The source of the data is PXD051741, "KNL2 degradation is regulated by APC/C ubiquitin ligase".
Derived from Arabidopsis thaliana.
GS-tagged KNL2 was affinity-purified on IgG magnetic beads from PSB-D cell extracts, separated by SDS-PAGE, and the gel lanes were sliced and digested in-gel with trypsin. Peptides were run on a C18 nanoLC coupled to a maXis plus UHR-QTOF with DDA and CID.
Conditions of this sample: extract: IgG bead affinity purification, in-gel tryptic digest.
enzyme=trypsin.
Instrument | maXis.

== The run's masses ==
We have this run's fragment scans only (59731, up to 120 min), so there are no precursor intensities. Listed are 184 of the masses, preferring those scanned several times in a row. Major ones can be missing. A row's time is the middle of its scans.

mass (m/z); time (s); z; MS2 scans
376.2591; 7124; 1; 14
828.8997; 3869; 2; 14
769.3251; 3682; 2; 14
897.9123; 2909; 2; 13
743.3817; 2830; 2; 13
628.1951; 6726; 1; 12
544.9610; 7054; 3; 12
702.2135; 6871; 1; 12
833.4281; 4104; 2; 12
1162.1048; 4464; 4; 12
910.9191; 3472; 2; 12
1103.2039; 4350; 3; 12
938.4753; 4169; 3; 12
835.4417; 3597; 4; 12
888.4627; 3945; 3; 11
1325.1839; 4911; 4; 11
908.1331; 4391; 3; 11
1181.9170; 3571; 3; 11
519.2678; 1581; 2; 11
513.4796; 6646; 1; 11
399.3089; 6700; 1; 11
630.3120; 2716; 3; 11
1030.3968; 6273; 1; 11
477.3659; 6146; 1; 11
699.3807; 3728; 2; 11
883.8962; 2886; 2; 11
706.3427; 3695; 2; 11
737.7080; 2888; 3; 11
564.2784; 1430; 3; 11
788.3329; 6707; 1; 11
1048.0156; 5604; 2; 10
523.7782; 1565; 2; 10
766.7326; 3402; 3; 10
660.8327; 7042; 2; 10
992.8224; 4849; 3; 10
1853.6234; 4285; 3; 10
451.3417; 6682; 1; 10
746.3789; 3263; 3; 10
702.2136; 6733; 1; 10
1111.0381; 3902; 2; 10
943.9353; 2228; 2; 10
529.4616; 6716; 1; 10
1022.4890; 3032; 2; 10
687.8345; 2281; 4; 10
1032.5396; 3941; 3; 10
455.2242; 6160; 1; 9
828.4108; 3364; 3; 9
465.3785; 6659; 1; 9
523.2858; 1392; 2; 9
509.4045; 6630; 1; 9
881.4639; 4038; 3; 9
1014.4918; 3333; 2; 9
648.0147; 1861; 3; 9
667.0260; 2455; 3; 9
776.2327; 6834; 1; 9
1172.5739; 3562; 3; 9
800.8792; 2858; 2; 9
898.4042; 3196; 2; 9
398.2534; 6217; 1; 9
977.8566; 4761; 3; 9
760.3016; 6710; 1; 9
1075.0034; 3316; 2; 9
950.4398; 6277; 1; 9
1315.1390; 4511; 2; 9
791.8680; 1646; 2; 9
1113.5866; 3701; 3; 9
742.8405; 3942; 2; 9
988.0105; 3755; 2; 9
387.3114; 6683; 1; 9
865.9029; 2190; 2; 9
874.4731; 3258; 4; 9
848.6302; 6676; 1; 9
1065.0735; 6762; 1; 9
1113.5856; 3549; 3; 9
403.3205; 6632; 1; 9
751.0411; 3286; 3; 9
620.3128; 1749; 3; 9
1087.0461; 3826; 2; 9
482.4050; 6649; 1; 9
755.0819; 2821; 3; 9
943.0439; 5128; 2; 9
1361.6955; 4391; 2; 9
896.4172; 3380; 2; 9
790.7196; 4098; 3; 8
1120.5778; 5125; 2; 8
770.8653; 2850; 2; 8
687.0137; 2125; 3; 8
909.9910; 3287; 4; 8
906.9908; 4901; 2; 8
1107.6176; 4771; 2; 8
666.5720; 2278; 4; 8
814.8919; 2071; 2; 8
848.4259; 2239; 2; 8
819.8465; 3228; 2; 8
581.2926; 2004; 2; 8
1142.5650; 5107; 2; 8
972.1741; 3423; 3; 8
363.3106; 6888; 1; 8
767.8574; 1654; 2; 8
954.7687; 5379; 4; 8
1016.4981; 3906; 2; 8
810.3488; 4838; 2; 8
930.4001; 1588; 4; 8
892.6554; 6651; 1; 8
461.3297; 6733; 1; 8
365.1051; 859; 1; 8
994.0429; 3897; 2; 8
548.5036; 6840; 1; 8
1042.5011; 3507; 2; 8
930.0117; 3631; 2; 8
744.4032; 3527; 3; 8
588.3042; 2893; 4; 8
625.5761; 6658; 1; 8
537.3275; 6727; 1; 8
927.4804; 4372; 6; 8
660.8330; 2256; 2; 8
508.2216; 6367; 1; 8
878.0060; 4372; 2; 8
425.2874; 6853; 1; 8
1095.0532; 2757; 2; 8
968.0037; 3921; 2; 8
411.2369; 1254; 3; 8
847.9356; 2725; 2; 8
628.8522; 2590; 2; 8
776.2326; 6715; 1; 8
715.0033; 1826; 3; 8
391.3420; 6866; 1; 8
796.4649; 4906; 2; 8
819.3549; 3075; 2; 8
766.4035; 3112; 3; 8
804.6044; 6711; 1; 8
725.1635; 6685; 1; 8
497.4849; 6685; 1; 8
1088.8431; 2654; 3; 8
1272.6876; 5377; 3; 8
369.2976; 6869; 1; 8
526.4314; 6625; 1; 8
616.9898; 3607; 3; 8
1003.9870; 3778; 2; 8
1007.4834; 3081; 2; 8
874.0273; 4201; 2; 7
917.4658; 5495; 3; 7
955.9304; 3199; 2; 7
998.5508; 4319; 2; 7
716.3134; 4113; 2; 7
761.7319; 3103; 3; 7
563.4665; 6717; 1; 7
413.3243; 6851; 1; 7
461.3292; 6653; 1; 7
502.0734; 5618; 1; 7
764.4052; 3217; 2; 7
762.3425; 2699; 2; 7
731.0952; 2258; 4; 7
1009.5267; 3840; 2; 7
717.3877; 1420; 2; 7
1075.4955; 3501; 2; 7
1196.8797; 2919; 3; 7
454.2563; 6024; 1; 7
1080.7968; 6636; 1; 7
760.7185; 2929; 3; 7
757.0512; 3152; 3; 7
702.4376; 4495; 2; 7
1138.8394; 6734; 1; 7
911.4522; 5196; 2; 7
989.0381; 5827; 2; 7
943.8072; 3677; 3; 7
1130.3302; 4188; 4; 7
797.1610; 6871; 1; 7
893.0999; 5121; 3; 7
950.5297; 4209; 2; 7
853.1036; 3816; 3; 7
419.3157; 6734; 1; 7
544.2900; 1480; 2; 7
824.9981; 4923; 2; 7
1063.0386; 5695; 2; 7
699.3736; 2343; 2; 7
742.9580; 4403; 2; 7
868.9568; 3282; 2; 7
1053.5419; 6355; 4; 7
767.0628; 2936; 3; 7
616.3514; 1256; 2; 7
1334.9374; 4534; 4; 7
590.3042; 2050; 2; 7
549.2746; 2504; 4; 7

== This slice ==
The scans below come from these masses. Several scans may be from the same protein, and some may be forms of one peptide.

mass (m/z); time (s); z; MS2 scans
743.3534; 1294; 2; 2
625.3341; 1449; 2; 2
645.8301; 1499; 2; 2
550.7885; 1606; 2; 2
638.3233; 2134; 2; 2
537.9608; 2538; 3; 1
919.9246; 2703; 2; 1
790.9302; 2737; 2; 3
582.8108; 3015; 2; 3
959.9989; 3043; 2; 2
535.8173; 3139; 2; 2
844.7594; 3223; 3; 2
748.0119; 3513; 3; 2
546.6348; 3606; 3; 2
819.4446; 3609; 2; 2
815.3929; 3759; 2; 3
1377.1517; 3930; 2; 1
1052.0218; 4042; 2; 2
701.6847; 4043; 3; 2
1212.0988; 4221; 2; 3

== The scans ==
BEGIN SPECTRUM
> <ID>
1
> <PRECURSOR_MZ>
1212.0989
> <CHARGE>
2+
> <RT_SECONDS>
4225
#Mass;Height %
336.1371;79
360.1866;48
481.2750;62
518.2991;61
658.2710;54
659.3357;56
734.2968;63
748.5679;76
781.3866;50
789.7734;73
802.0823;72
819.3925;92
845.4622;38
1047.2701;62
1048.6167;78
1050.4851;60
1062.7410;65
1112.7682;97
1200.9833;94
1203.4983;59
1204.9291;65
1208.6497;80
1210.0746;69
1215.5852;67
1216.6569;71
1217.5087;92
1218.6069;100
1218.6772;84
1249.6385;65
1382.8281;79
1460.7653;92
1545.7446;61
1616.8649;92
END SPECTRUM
Best hit: SELDQYAGVEVDALQSSIETLR
Chance of being right: 60%
Competing matches: something else (40%)
Fragment assignments:
mz,ion
518.30,y4
1460.77,y13
1616.86,y15

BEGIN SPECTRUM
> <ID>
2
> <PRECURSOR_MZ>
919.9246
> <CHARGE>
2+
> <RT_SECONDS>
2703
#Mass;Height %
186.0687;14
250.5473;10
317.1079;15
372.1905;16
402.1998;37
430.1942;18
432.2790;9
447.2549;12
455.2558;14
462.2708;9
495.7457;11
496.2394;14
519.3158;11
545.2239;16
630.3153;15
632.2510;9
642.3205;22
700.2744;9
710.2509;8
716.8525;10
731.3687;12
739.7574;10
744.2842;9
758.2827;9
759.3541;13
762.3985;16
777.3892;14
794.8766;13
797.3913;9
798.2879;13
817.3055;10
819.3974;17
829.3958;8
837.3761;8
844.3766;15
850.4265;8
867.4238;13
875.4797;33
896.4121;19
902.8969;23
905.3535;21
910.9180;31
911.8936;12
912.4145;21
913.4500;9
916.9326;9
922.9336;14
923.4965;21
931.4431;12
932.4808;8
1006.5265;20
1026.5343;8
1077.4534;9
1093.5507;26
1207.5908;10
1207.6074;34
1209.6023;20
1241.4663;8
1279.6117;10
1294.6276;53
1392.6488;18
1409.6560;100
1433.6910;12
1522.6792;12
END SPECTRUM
Best hit: SDNIDSNSMLENSLTAK
Chance of being right: 99%
Fragment assignments:
mz,ion
432.28,y4
519.32,y5
762.40,y7
875.48,y8
1006.53,y9
1093.55,y10
1207.59,y11
1294.63,y12
1409.66,y13
317.11,b3
430.19,b4
545.22,b5
632.25,b6
1077.45,b10
1392.65,y13-NH3
402.20,a4
910.92,parent-H2O++

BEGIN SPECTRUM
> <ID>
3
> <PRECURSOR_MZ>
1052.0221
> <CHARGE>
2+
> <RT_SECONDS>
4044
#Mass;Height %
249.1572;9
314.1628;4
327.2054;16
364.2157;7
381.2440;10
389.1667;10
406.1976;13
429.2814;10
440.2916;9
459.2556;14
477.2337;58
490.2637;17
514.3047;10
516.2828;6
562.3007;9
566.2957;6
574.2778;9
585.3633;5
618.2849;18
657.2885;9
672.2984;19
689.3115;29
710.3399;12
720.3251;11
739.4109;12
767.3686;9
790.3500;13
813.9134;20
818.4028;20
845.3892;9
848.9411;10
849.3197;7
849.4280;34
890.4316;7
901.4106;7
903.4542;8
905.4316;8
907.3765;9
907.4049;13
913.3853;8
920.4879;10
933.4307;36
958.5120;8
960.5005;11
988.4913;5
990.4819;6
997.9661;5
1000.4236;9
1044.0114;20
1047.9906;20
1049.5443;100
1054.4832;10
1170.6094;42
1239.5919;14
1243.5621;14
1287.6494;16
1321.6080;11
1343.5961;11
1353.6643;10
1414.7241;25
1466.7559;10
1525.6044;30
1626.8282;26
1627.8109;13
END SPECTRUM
Best hit: LYEAPDPFPALASIAEQDR
Chance of being right: 90%
Fragment assignments:
mz,ion
618.28,y5
818.40,y7
1170.61,y11
1414.72,y13
1626.83,y15
813.91,y15++
849.43,y16++
406.20,b3
477.23,b4
574.28,b5
689.31,b6
933.43,b8
905.43,y17-NH3++
249.16,a2

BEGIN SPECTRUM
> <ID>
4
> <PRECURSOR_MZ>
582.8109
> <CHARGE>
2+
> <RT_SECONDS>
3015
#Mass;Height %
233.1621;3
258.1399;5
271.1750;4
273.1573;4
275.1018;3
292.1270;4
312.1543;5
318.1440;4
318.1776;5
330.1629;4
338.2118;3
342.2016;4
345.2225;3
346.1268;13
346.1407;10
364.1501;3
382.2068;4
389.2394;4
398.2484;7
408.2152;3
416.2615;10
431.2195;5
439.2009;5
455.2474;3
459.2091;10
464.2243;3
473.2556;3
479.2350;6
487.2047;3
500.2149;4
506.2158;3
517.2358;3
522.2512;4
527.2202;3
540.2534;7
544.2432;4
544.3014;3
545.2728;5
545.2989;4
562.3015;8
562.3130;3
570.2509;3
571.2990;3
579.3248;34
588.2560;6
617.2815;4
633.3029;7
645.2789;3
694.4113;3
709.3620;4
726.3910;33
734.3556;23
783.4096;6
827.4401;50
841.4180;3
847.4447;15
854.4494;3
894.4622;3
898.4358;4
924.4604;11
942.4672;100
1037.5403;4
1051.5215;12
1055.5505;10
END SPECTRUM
Best hit: IGFLTDELEK
Chance of being right: 90%
Fragment assignments:
mz,ion
389.24,y3
633.30,y5
734.36,y6
847.44,y7
1051.52,y9
318.18,b3
258.14,y2-H2O

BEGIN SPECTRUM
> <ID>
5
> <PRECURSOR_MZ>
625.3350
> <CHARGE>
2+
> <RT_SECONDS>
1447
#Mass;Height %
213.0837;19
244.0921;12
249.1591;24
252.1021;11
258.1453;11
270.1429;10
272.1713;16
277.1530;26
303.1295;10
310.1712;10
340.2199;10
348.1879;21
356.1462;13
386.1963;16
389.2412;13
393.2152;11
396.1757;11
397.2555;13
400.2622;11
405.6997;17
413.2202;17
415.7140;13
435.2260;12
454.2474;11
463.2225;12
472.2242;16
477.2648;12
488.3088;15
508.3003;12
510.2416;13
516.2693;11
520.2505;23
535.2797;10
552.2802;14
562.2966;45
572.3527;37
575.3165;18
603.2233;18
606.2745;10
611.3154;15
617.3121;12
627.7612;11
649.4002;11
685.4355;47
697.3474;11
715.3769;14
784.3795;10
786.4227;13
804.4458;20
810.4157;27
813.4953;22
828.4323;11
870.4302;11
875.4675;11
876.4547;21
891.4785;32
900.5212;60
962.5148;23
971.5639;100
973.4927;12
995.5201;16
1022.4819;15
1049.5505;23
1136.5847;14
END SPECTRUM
Best hit: LSSASTSQVLEK
Chance of being right: 99%
Fragment assignments:
mz,ion
389.24,y3
488.31,y4
804.45,y7
891.48,y8
962.51,y9
1049.55,y10
1136.58,y11
258.15,y2-H2O
516.27,y10-H2O++
270.14,b3-H2O

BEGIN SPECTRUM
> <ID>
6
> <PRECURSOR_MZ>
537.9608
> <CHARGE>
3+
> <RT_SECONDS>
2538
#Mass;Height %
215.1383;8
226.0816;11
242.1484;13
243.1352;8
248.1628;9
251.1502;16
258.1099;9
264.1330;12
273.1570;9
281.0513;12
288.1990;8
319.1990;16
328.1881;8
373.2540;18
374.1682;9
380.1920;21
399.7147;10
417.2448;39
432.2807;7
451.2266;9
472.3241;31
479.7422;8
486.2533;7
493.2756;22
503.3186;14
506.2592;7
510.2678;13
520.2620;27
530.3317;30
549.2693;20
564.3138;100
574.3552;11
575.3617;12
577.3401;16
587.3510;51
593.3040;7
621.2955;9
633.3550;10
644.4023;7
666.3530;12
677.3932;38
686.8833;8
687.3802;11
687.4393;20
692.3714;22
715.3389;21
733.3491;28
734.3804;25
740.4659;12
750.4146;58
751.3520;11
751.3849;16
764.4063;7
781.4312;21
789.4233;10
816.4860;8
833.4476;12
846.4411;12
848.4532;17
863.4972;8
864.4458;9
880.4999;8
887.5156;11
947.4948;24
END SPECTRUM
Best hit: LHELAQNQLFELR with an M+1 precursor
Chance of being right: 99%
Fragment assignments:
mz,ion
288.20,y2
417.24,y3
677.39,y5
251.15,b2
380.19,b3
493.28,b4
564.31,b5
692.37,b6
451.23,int. HELA

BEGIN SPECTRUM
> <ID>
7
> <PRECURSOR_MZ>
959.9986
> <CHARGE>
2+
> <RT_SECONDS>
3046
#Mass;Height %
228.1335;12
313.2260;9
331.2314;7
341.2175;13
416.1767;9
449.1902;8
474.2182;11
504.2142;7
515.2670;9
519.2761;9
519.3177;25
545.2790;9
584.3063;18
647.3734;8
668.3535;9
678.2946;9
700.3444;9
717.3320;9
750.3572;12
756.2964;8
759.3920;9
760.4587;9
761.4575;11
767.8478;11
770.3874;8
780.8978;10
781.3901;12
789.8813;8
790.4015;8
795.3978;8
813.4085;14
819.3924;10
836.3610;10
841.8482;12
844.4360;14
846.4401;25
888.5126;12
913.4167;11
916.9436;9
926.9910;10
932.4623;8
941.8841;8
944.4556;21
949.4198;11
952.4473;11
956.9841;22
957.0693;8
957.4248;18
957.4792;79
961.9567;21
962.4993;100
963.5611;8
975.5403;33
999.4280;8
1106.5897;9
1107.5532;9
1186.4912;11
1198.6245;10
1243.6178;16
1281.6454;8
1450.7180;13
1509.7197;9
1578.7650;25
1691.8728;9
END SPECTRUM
Best hit: NLIQDTQMSQLQSTLAK
Chance of being right: 99%
Fragment assignments:
mz,ion
331.23,y3
519.32,y5
647.37,y6
760.46,y7
888.51,y8
975.54,y9
1106.59,y10
668.35,y12++
1450.72,y13
1578.77,y14
789.88,y14++
1691.87,y15
846.44,y15++
228.13,b2
341.22,b3
584.31,b5
813.41,b7
944.46,b8
545.28,y10-NH3++
780.90,y14-H2O++
781.39,y14-NH3++
795.40,b7-H2O
313.23,a3

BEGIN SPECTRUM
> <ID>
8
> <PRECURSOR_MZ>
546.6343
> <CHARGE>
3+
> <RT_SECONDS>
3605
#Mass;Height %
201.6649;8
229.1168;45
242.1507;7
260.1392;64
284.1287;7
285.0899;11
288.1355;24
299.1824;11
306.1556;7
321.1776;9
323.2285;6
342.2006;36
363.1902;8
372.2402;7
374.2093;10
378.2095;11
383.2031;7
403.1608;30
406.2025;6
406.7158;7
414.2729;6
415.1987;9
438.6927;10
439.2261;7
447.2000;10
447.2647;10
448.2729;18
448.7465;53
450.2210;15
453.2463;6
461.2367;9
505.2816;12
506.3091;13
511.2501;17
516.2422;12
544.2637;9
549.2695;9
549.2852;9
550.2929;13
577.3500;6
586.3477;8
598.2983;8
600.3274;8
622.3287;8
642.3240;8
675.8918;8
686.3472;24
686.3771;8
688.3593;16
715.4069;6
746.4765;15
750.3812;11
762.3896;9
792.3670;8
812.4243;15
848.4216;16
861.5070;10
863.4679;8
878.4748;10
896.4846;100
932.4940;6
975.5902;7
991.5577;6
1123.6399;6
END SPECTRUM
Best hit: TWDLLLPIHVSTDK
Chance of being right: 99%
Fragment assignments:
mz,ion
363.19,y3
450.22,y4
549.29,y5
686.35,y6
896.48,y8
448.75,y8++
505.28,y9++
675.89,y12++
288.14,b2
403.16,b3
516.24,b4
878.47,y8-H2O
991.56,y9-H2O
260.14,a2
229.12,int. DL
342.20,int. DLL
415.20,int. WDL

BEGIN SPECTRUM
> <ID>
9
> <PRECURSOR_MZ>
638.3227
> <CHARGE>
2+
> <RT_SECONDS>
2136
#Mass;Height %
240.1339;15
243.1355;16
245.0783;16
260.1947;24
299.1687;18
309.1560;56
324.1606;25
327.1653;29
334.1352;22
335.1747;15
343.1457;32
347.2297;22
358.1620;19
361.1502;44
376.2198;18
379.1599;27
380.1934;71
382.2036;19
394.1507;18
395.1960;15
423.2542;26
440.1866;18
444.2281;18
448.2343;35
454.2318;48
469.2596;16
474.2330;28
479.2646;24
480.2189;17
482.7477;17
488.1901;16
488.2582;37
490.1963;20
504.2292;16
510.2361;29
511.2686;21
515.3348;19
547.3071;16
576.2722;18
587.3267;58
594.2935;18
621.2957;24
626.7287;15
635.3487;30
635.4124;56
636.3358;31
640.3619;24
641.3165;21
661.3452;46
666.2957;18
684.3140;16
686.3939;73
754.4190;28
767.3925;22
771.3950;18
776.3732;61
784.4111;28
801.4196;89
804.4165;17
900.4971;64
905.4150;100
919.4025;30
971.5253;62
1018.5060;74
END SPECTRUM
Best hit: ASVIEDNVIC(+57.02)R
Chance of being right: 95%
Fragment assignments:
mz,ion
448.23,y3
547.31,y4
661.35,y5
776.37,y6
905.42,y7
1018.51,y8
594.29,y10-NH3++
240.13,b3-H2O

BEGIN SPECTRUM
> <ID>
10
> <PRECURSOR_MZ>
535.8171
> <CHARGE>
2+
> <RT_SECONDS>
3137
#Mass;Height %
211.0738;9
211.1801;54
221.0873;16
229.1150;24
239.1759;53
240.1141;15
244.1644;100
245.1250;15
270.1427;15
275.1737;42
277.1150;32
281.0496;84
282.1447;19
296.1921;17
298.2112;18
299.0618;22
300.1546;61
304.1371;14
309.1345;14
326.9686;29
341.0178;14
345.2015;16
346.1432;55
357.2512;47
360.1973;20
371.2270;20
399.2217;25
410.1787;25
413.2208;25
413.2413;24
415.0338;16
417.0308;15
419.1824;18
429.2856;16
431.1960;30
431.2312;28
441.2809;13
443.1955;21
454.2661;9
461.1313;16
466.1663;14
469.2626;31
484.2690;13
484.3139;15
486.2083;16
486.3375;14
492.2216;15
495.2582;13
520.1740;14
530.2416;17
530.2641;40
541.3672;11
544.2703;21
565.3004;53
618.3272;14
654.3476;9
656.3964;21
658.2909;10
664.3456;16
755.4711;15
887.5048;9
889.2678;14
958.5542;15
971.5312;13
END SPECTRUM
Best hit: LAMVDLALPK
Chance of being right: 99%
Fragment assignments:
mz,ion
244.16,y2
357.25,y3
541.37,y5
656.40,y6
755.47,y7
530.26,b5

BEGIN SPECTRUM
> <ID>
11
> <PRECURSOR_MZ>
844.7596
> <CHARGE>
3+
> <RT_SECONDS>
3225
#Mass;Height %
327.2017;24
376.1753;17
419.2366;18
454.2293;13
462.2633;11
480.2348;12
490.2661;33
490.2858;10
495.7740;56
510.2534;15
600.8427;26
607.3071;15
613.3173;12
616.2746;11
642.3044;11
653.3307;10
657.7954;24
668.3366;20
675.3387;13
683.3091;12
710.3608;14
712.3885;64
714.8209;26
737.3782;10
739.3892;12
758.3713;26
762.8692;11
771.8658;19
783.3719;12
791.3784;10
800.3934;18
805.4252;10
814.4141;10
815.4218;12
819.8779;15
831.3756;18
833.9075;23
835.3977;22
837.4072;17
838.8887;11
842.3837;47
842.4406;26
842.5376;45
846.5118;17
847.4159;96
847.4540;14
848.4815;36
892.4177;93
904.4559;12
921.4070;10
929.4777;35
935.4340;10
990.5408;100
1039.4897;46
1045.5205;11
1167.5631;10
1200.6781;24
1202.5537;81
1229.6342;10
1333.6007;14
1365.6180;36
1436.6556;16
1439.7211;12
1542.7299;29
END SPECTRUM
Best hit: DKTPPPSSSSSSSSPIPVVTNFWK
Chance of being right: 60%
Competing matches: something else (40%)
Fragment assignments:
mz,ion
990.54,y8
495.77,y8++
1200.68,y10
600.84,y10++
1542.73,b16
771.87,b16++
657.80,b14-H2O++
762.87,b16-H2O++

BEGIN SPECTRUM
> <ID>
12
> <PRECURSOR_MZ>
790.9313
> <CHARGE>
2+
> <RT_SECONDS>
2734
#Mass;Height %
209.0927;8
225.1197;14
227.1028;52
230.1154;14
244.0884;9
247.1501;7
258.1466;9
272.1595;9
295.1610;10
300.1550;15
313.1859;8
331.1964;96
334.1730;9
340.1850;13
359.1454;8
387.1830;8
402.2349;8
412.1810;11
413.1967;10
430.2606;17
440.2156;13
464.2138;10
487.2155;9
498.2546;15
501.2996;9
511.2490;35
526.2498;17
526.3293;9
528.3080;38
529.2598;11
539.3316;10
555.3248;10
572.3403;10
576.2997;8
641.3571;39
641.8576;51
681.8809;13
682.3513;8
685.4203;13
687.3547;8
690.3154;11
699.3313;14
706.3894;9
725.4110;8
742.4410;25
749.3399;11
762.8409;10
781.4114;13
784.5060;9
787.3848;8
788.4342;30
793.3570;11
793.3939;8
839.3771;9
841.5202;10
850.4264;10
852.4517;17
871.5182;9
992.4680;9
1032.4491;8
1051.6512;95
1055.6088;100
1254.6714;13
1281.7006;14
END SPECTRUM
Best hit: LGEPEPSSVLAAVPSK
Chance of being right: 99%
Fragment assignments:
mz,ion
331.20,y3
430.26,y4
501.30,y5
572.34,y6
685.42,y7
871.52,y9
1055.61,y11
528.31,y11++
1281.70,y13
641.36,y13++
300.16,b3
526.25,b5
313.19,y3-H2O
272.16,a3
498.25,a5
641.86,y13++ isotope

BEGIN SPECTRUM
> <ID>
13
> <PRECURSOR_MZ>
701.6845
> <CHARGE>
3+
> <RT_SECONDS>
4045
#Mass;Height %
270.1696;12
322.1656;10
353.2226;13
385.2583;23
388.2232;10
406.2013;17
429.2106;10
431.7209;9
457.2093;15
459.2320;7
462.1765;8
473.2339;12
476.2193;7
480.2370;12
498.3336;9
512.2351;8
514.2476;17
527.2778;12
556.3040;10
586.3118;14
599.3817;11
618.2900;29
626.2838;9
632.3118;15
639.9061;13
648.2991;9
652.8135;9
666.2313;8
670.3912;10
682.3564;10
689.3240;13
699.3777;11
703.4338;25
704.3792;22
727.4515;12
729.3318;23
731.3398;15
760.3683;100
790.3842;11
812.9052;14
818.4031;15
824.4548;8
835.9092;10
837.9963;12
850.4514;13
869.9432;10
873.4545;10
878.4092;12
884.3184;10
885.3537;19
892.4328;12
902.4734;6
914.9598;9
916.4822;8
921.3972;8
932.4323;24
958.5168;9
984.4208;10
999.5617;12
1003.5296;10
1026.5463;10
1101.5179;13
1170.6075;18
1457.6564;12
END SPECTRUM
Same neutral mass as scan 3, in a different charge state and at about the same time. The peaks in common include scan 3's b3, b6, y5, y7 and y11.
Best hit: LYEAPDPFPALASIAEQDR
Chance of being right: 90%
Fragment assignments:
mz,ion
618.29,y5
818.40,y7
1170.61,y11
406.20,b3
689.32,b6
1101.52,b10
459.23,b4-H2O

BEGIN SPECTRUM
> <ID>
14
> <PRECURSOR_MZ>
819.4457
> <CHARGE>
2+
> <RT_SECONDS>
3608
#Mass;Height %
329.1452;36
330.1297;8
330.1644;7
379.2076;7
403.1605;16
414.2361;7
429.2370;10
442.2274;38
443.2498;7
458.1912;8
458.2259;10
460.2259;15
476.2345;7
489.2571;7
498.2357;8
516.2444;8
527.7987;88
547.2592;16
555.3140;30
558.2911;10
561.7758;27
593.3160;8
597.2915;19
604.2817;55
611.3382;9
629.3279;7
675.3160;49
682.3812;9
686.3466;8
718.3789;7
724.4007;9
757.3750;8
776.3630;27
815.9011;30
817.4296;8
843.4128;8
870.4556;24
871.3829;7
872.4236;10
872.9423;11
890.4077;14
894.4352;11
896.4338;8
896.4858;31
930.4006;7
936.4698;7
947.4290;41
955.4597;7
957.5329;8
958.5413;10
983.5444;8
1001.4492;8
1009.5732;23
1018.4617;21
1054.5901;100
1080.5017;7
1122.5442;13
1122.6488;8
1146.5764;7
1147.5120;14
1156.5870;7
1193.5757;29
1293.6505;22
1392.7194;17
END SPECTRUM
Same neutral mass as scan 8, in a different charge state and at about the same time. Shared peaks include scan 8's b3, b4, y6 and y8.
Best hit: TWDLLLPIHVSTDK
Chance of being right: 90%
Fragment assignments:
mz,ion
686.35,y6
896.49,y8
1009.57,y9
1122.65,y10
403.16,b3
516.24,b4
629.33,b5
498.24,b4-H2O
724.40,b6-H2O
Likely interfering peptide: AEQLITDVLQEAEAGNTAGSGGGGGR, charge 3, m/z 820.06; its peaks: b3 329.15, b4 442.23, y6 460.23, y7 547.26, b5 555.31, y8 604.28, y9 675.32, y10 776.36, b8 870.46, y11 890.41, y12 947.43, b9 983.54, y13 1018.46, y14 1147.51

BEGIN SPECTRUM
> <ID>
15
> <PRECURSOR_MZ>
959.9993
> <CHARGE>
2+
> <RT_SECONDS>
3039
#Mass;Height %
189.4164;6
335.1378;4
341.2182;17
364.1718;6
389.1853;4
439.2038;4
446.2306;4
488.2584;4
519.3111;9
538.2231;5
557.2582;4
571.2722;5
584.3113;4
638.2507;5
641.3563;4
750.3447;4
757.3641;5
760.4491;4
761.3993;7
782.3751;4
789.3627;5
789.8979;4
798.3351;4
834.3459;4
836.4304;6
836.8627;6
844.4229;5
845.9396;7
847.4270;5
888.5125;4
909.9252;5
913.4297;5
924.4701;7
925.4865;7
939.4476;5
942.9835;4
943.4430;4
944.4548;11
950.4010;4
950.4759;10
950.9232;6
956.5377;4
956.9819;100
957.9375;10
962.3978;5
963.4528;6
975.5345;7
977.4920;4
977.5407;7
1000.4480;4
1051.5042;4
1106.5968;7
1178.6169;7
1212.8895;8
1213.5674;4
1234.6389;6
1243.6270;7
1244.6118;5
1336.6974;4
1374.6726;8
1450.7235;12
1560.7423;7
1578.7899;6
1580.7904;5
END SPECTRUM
The same precursor as scan 7 and at about the same time. Shared peaks include that scan's y5, y7, y8, y9, y10, y13, y14 and y14++.
Best hit: NLIQDTQMSQLQSTLAK
Chance of being right: 99%
Fragment assignments:
mz,ion
519.31,y5
760.45,y7
888.51,y8
975.53,y9
1106.60,y10
1234.64,y11
1450.72,y13
1578.79,y14
789.90,y14++
341.22,b3
584.31,b5
944.45,b8
1560.74,y14-H2O

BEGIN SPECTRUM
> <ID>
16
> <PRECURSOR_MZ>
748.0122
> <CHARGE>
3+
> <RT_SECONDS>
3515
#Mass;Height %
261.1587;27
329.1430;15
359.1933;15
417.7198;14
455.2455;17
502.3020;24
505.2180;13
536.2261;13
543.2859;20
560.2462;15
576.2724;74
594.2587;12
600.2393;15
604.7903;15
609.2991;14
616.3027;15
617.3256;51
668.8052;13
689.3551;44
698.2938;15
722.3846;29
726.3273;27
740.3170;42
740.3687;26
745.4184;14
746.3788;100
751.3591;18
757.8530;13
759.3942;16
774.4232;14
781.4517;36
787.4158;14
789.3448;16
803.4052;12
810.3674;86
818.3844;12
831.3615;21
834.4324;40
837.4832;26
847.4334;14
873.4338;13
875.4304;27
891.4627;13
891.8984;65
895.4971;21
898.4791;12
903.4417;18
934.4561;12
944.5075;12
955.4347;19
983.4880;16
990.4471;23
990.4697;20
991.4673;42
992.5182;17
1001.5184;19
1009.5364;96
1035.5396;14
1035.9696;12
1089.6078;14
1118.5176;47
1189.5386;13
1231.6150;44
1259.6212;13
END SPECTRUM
Best hit: TASSIYPADFSFGGDHLWDR
Chance of being right: 90%
Fragment assignments:
mz,ion
955.43,y8
1189.54,y10
668.81,y11++
726.33,y12++
810.37,y14++
891.90,y15++
329.14,b4-H2O

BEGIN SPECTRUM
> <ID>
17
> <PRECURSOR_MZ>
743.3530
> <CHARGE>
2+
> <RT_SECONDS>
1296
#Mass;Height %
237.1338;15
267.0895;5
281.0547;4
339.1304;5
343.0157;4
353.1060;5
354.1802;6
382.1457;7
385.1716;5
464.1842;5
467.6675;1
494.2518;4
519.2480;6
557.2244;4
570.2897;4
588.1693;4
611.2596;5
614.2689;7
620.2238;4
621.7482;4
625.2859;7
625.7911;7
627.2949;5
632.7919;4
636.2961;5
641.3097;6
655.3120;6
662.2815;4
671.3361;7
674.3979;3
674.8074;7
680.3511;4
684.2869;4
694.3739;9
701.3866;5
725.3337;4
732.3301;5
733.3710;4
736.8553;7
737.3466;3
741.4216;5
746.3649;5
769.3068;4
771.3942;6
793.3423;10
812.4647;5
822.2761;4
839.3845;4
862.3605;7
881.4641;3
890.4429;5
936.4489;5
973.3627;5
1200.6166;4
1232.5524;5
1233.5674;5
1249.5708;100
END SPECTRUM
Best hit: HVPSEQDQSSMLK
Chance of being right: 90%
Fragment assignments:
mz,ion
936.45,y8
1249.57,y11
625.29,y11++
237.13,b2
793.34,b7
1232.55,y11-NH3
625.79,y11++ isotope

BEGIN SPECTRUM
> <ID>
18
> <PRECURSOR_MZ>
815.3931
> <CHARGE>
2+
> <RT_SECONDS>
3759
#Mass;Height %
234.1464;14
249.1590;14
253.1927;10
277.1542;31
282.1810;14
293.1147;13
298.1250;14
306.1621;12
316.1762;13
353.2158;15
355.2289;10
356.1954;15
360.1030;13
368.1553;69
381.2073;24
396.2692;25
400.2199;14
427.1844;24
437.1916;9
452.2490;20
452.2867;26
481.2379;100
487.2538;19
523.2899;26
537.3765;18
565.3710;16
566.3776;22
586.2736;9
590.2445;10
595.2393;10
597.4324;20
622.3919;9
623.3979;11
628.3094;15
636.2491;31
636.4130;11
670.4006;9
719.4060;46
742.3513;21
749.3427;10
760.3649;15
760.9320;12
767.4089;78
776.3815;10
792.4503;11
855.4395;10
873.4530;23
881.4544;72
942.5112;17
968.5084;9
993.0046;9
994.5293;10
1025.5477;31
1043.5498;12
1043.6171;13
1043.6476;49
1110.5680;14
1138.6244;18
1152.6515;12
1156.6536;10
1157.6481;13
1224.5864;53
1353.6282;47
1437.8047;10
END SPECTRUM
Best hit: IYEDDINPFAAFSK
Chance of being right: 99%
Fragment assignments:
mz,ion
234.15,y2
381.21,y3
452.25,y4
523.29,y5
767.41,y7
881.45,y8
994.53,y9
1224.59,y11
1353.63,y12
277.15,b2
636.25,b5
749.34,b6
249.16,a2
360.10,int. EDD

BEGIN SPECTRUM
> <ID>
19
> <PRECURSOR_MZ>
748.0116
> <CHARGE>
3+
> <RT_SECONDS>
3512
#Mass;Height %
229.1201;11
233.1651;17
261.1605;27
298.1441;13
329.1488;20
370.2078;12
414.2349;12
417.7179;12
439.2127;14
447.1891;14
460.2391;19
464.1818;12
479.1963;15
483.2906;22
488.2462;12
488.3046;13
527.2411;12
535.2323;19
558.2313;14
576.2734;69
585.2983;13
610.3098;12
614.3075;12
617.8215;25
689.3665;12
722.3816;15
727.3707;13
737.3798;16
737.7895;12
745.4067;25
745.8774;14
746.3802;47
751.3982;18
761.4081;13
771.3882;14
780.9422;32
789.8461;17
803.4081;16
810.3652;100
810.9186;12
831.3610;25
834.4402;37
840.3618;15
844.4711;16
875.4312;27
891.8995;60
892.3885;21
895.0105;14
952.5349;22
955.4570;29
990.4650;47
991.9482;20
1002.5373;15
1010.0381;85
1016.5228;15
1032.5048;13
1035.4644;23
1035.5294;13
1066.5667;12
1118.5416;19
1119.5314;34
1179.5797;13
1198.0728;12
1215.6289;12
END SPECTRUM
Best hit: TASSIYPADFSFGGDHLWDR
Chance of being right: 90%
Fragment assignments:
mz,ion
955.46,y8
810.37,y14++
891.90,y15++
991.95,y17++
1035.46,y18++
460.24,b5
329.15,b4-H2O

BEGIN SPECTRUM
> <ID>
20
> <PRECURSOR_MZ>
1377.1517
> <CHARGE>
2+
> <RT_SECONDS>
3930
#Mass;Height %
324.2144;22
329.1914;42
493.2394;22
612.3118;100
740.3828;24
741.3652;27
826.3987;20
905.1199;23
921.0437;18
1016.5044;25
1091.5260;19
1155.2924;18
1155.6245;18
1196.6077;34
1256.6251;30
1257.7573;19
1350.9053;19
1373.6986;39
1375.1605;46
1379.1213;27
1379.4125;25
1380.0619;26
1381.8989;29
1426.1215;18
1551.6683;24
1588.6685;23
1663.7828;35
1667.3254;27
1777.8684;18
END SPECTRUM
Best hit: LFDLSSDAELPEQEYYLQPGEPGR
Chance of being right: 60%
Competing matches: something else (40%)
Fragment assignments:
mz,ion
329.19,y3
612.31,y6
740.38,y7
1016.50,y9
1091.53,b10

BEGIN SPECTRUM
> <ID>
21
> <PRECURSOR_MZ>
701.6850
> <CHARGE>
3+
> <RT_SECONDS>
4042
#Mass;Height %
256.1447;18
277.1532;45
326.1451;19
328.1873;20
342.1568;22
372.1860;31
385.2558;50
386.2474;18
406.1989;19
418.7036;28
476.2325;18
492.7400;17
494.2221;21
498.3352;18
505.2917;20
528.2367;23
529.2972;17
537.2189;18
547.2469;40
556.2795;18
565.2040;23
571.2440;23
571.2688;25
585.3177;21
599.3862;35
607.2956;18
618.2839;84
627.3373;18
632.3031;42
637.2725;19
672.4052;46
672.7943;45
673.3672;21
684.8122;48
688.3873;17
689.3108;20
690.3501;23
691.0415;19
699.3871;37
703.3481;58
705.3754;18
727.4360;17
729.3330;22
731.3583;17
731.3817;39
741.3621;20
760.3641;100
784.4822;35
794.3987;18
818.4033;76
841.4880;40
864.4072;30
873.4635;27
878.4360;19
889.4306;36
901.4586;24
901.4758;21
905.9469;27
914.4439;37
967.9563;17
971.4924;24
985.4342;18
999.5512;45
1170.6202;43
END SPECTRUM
The same precursor as scan 13 and at about the same time. Recurring here: scan 13's b3, b6, y5, y7 and y11.
Best hit: LYEAPDPFPALASIAEQDR
Chance of being right: 99%
Fragment assignments:
mz,ion
547.25,y4
618.28,y5
731.36,y6
818.40,y7
889.43,y8
1170.62,y11
277.15,b2
406.20,b3
689.31,b6
556.28,b5-H2O

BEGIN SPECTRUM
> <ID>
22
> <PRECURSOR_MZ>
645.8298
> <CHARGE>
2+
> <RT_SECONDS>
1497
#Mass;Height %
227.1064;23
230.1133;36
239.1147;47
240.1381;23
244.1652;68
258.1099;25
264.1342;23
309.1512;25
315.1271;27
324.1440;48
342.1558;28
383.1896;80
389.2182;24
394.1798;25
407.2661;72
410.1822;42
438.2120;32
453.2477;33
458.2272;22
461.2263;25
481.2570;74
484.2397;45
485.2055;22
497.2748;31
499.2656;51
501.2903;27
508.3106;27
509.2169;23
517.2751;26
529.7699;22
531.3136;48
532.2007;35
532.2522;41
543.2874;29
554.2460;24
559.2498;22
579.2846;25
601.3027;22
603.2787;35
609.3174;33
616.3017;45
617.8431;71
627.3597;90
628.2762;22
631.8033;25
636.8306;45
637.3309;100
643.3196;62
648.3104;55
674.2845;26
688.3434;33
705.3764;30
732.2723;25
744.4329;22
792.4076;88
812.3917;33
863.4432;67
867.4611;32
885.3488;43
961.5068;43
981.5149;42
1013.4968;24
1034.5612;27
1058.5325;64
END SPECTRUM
Best hit: QEGLASSSSSLPK
Chance of being right: 99%
Fragment assignments:
mz,ion
244.17,y2
531.31,y5
705.38,y7
792.41,y8
863.44,y9
517.28,y11++
258.11,b2
315.13,b3
688.34,y7-NH3
230.11,a2
636.83,parent-H2O++

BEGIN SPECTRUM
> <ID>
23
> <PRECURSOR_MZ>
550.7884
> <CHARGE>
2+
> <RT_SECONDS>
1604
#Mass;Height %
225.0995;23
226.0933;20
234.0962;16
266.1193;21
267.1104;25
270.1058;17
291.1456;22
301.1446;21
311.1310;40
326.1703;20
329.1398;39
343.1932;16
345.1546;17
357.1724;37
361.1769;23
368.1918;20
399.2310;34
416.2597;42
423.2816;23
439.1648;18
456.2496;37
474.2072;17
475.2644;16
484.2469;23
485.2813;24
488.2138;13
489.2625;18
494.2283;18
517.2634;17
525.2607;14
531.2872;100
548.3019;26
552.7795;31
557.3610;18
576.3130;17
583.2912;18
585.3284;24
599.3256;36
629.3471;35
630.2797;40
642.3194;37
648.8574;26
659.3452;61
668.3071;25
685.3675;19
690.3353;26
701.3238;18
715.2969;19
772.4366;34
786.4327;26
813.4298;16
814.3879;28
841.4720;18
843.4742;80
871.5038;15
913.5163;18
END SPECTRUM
Best hit: EQALQDQLR
Chance of being right: 99%
Fragment assignments:
mz,ion
416.26,y3
531.29,y4
659.35,y5
772.44,y6
843.47,y7
329.14,b3
399.23,y3-NH3
642.32,y5-NH3
311.13,b3-H2O

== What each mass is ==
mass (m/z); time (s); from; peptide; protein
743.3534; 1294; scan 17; HVPSEQDQSSMLK; CASP
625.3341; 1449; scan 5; LSSASTSQVLEK; ISTL4
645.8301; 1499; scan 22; QEGLASSSSSLPK; ISTL4
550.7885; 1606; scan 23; EQALQDQLR; CASP
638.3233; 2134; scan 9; ASVIEDNVIC(+57.02)R; NUP88
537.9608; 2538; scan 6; LHELAQNQLFELR with an M+1 precursor; CASP
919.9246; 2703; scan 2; SDNIDSNSMLENSLTAK; CASP
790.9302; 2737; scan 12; LGEPEPSSVLAAVPSK; NUP88
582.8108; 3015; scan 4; IGFLTDELEK; CASP
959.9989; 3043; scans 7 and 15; NLIQDTQMSQLQSTLAK; NUP88
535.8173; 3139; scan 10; LAMVDLALPK; NUP88
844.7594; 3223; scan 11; DKTPPPSSSSSSSSPIPVVTNFWK (uncertain); CASP, if the peptide is right
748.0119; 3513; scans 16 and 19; TASSIYPADFSFGGDHLWDR; NUP88
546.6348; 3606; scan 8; TWDLLLPIHVSTDK; NUP88
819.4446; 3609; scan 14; TWDLLLPIHVSTDK; NUP88
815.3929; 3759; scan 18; IYEDDINPFAAFSK; CASP
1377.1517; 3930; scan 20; LFDLSSDAELPEQEYYLQPGEPGR (uncertain); a variant or close relative of NUP88, if the peptide is right
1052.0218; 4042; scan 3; LYEAPDPFPALASIAEQDR; CASP
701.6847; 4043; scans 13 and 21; LYEAPDPFPALASIAEQDR; CASP
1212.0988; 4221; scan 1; SELDQYAGVEVDALQSSIETLR (uncertain); NUP88, if the peptide is right

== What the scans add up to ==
- Scans 2, 3, 4, 6, 13, 17, 18, 21 and 23: 7 peptides of Protein CASP (CASP, Q9LS42). These scans cover residues 117-135, 212-220, 232-244, 298-314, 500-512, 539-548 and 598-611 of its 689 residues. Scan 11 may belong here too.
- Scans 5 and 22: 2 peptides of Regulator of Vps4 activity in the MVB pathway protein (ISTL4, F4JNM2). These scans cover residues 566-577 and 1041-1053 of its 1090 residues.
- Scans 7, 8, 9, 10, 12, 14, 15, 16 and 19: 6 peptides of Nuclear pore complex protein NUP88 (NUP88, Q9FFK6). These scans cover residues 81-96, 137-147, 215-234, 445-454, 555-568 and 767-783 of its 810 residues. Scans 1 and 20 may belong here too.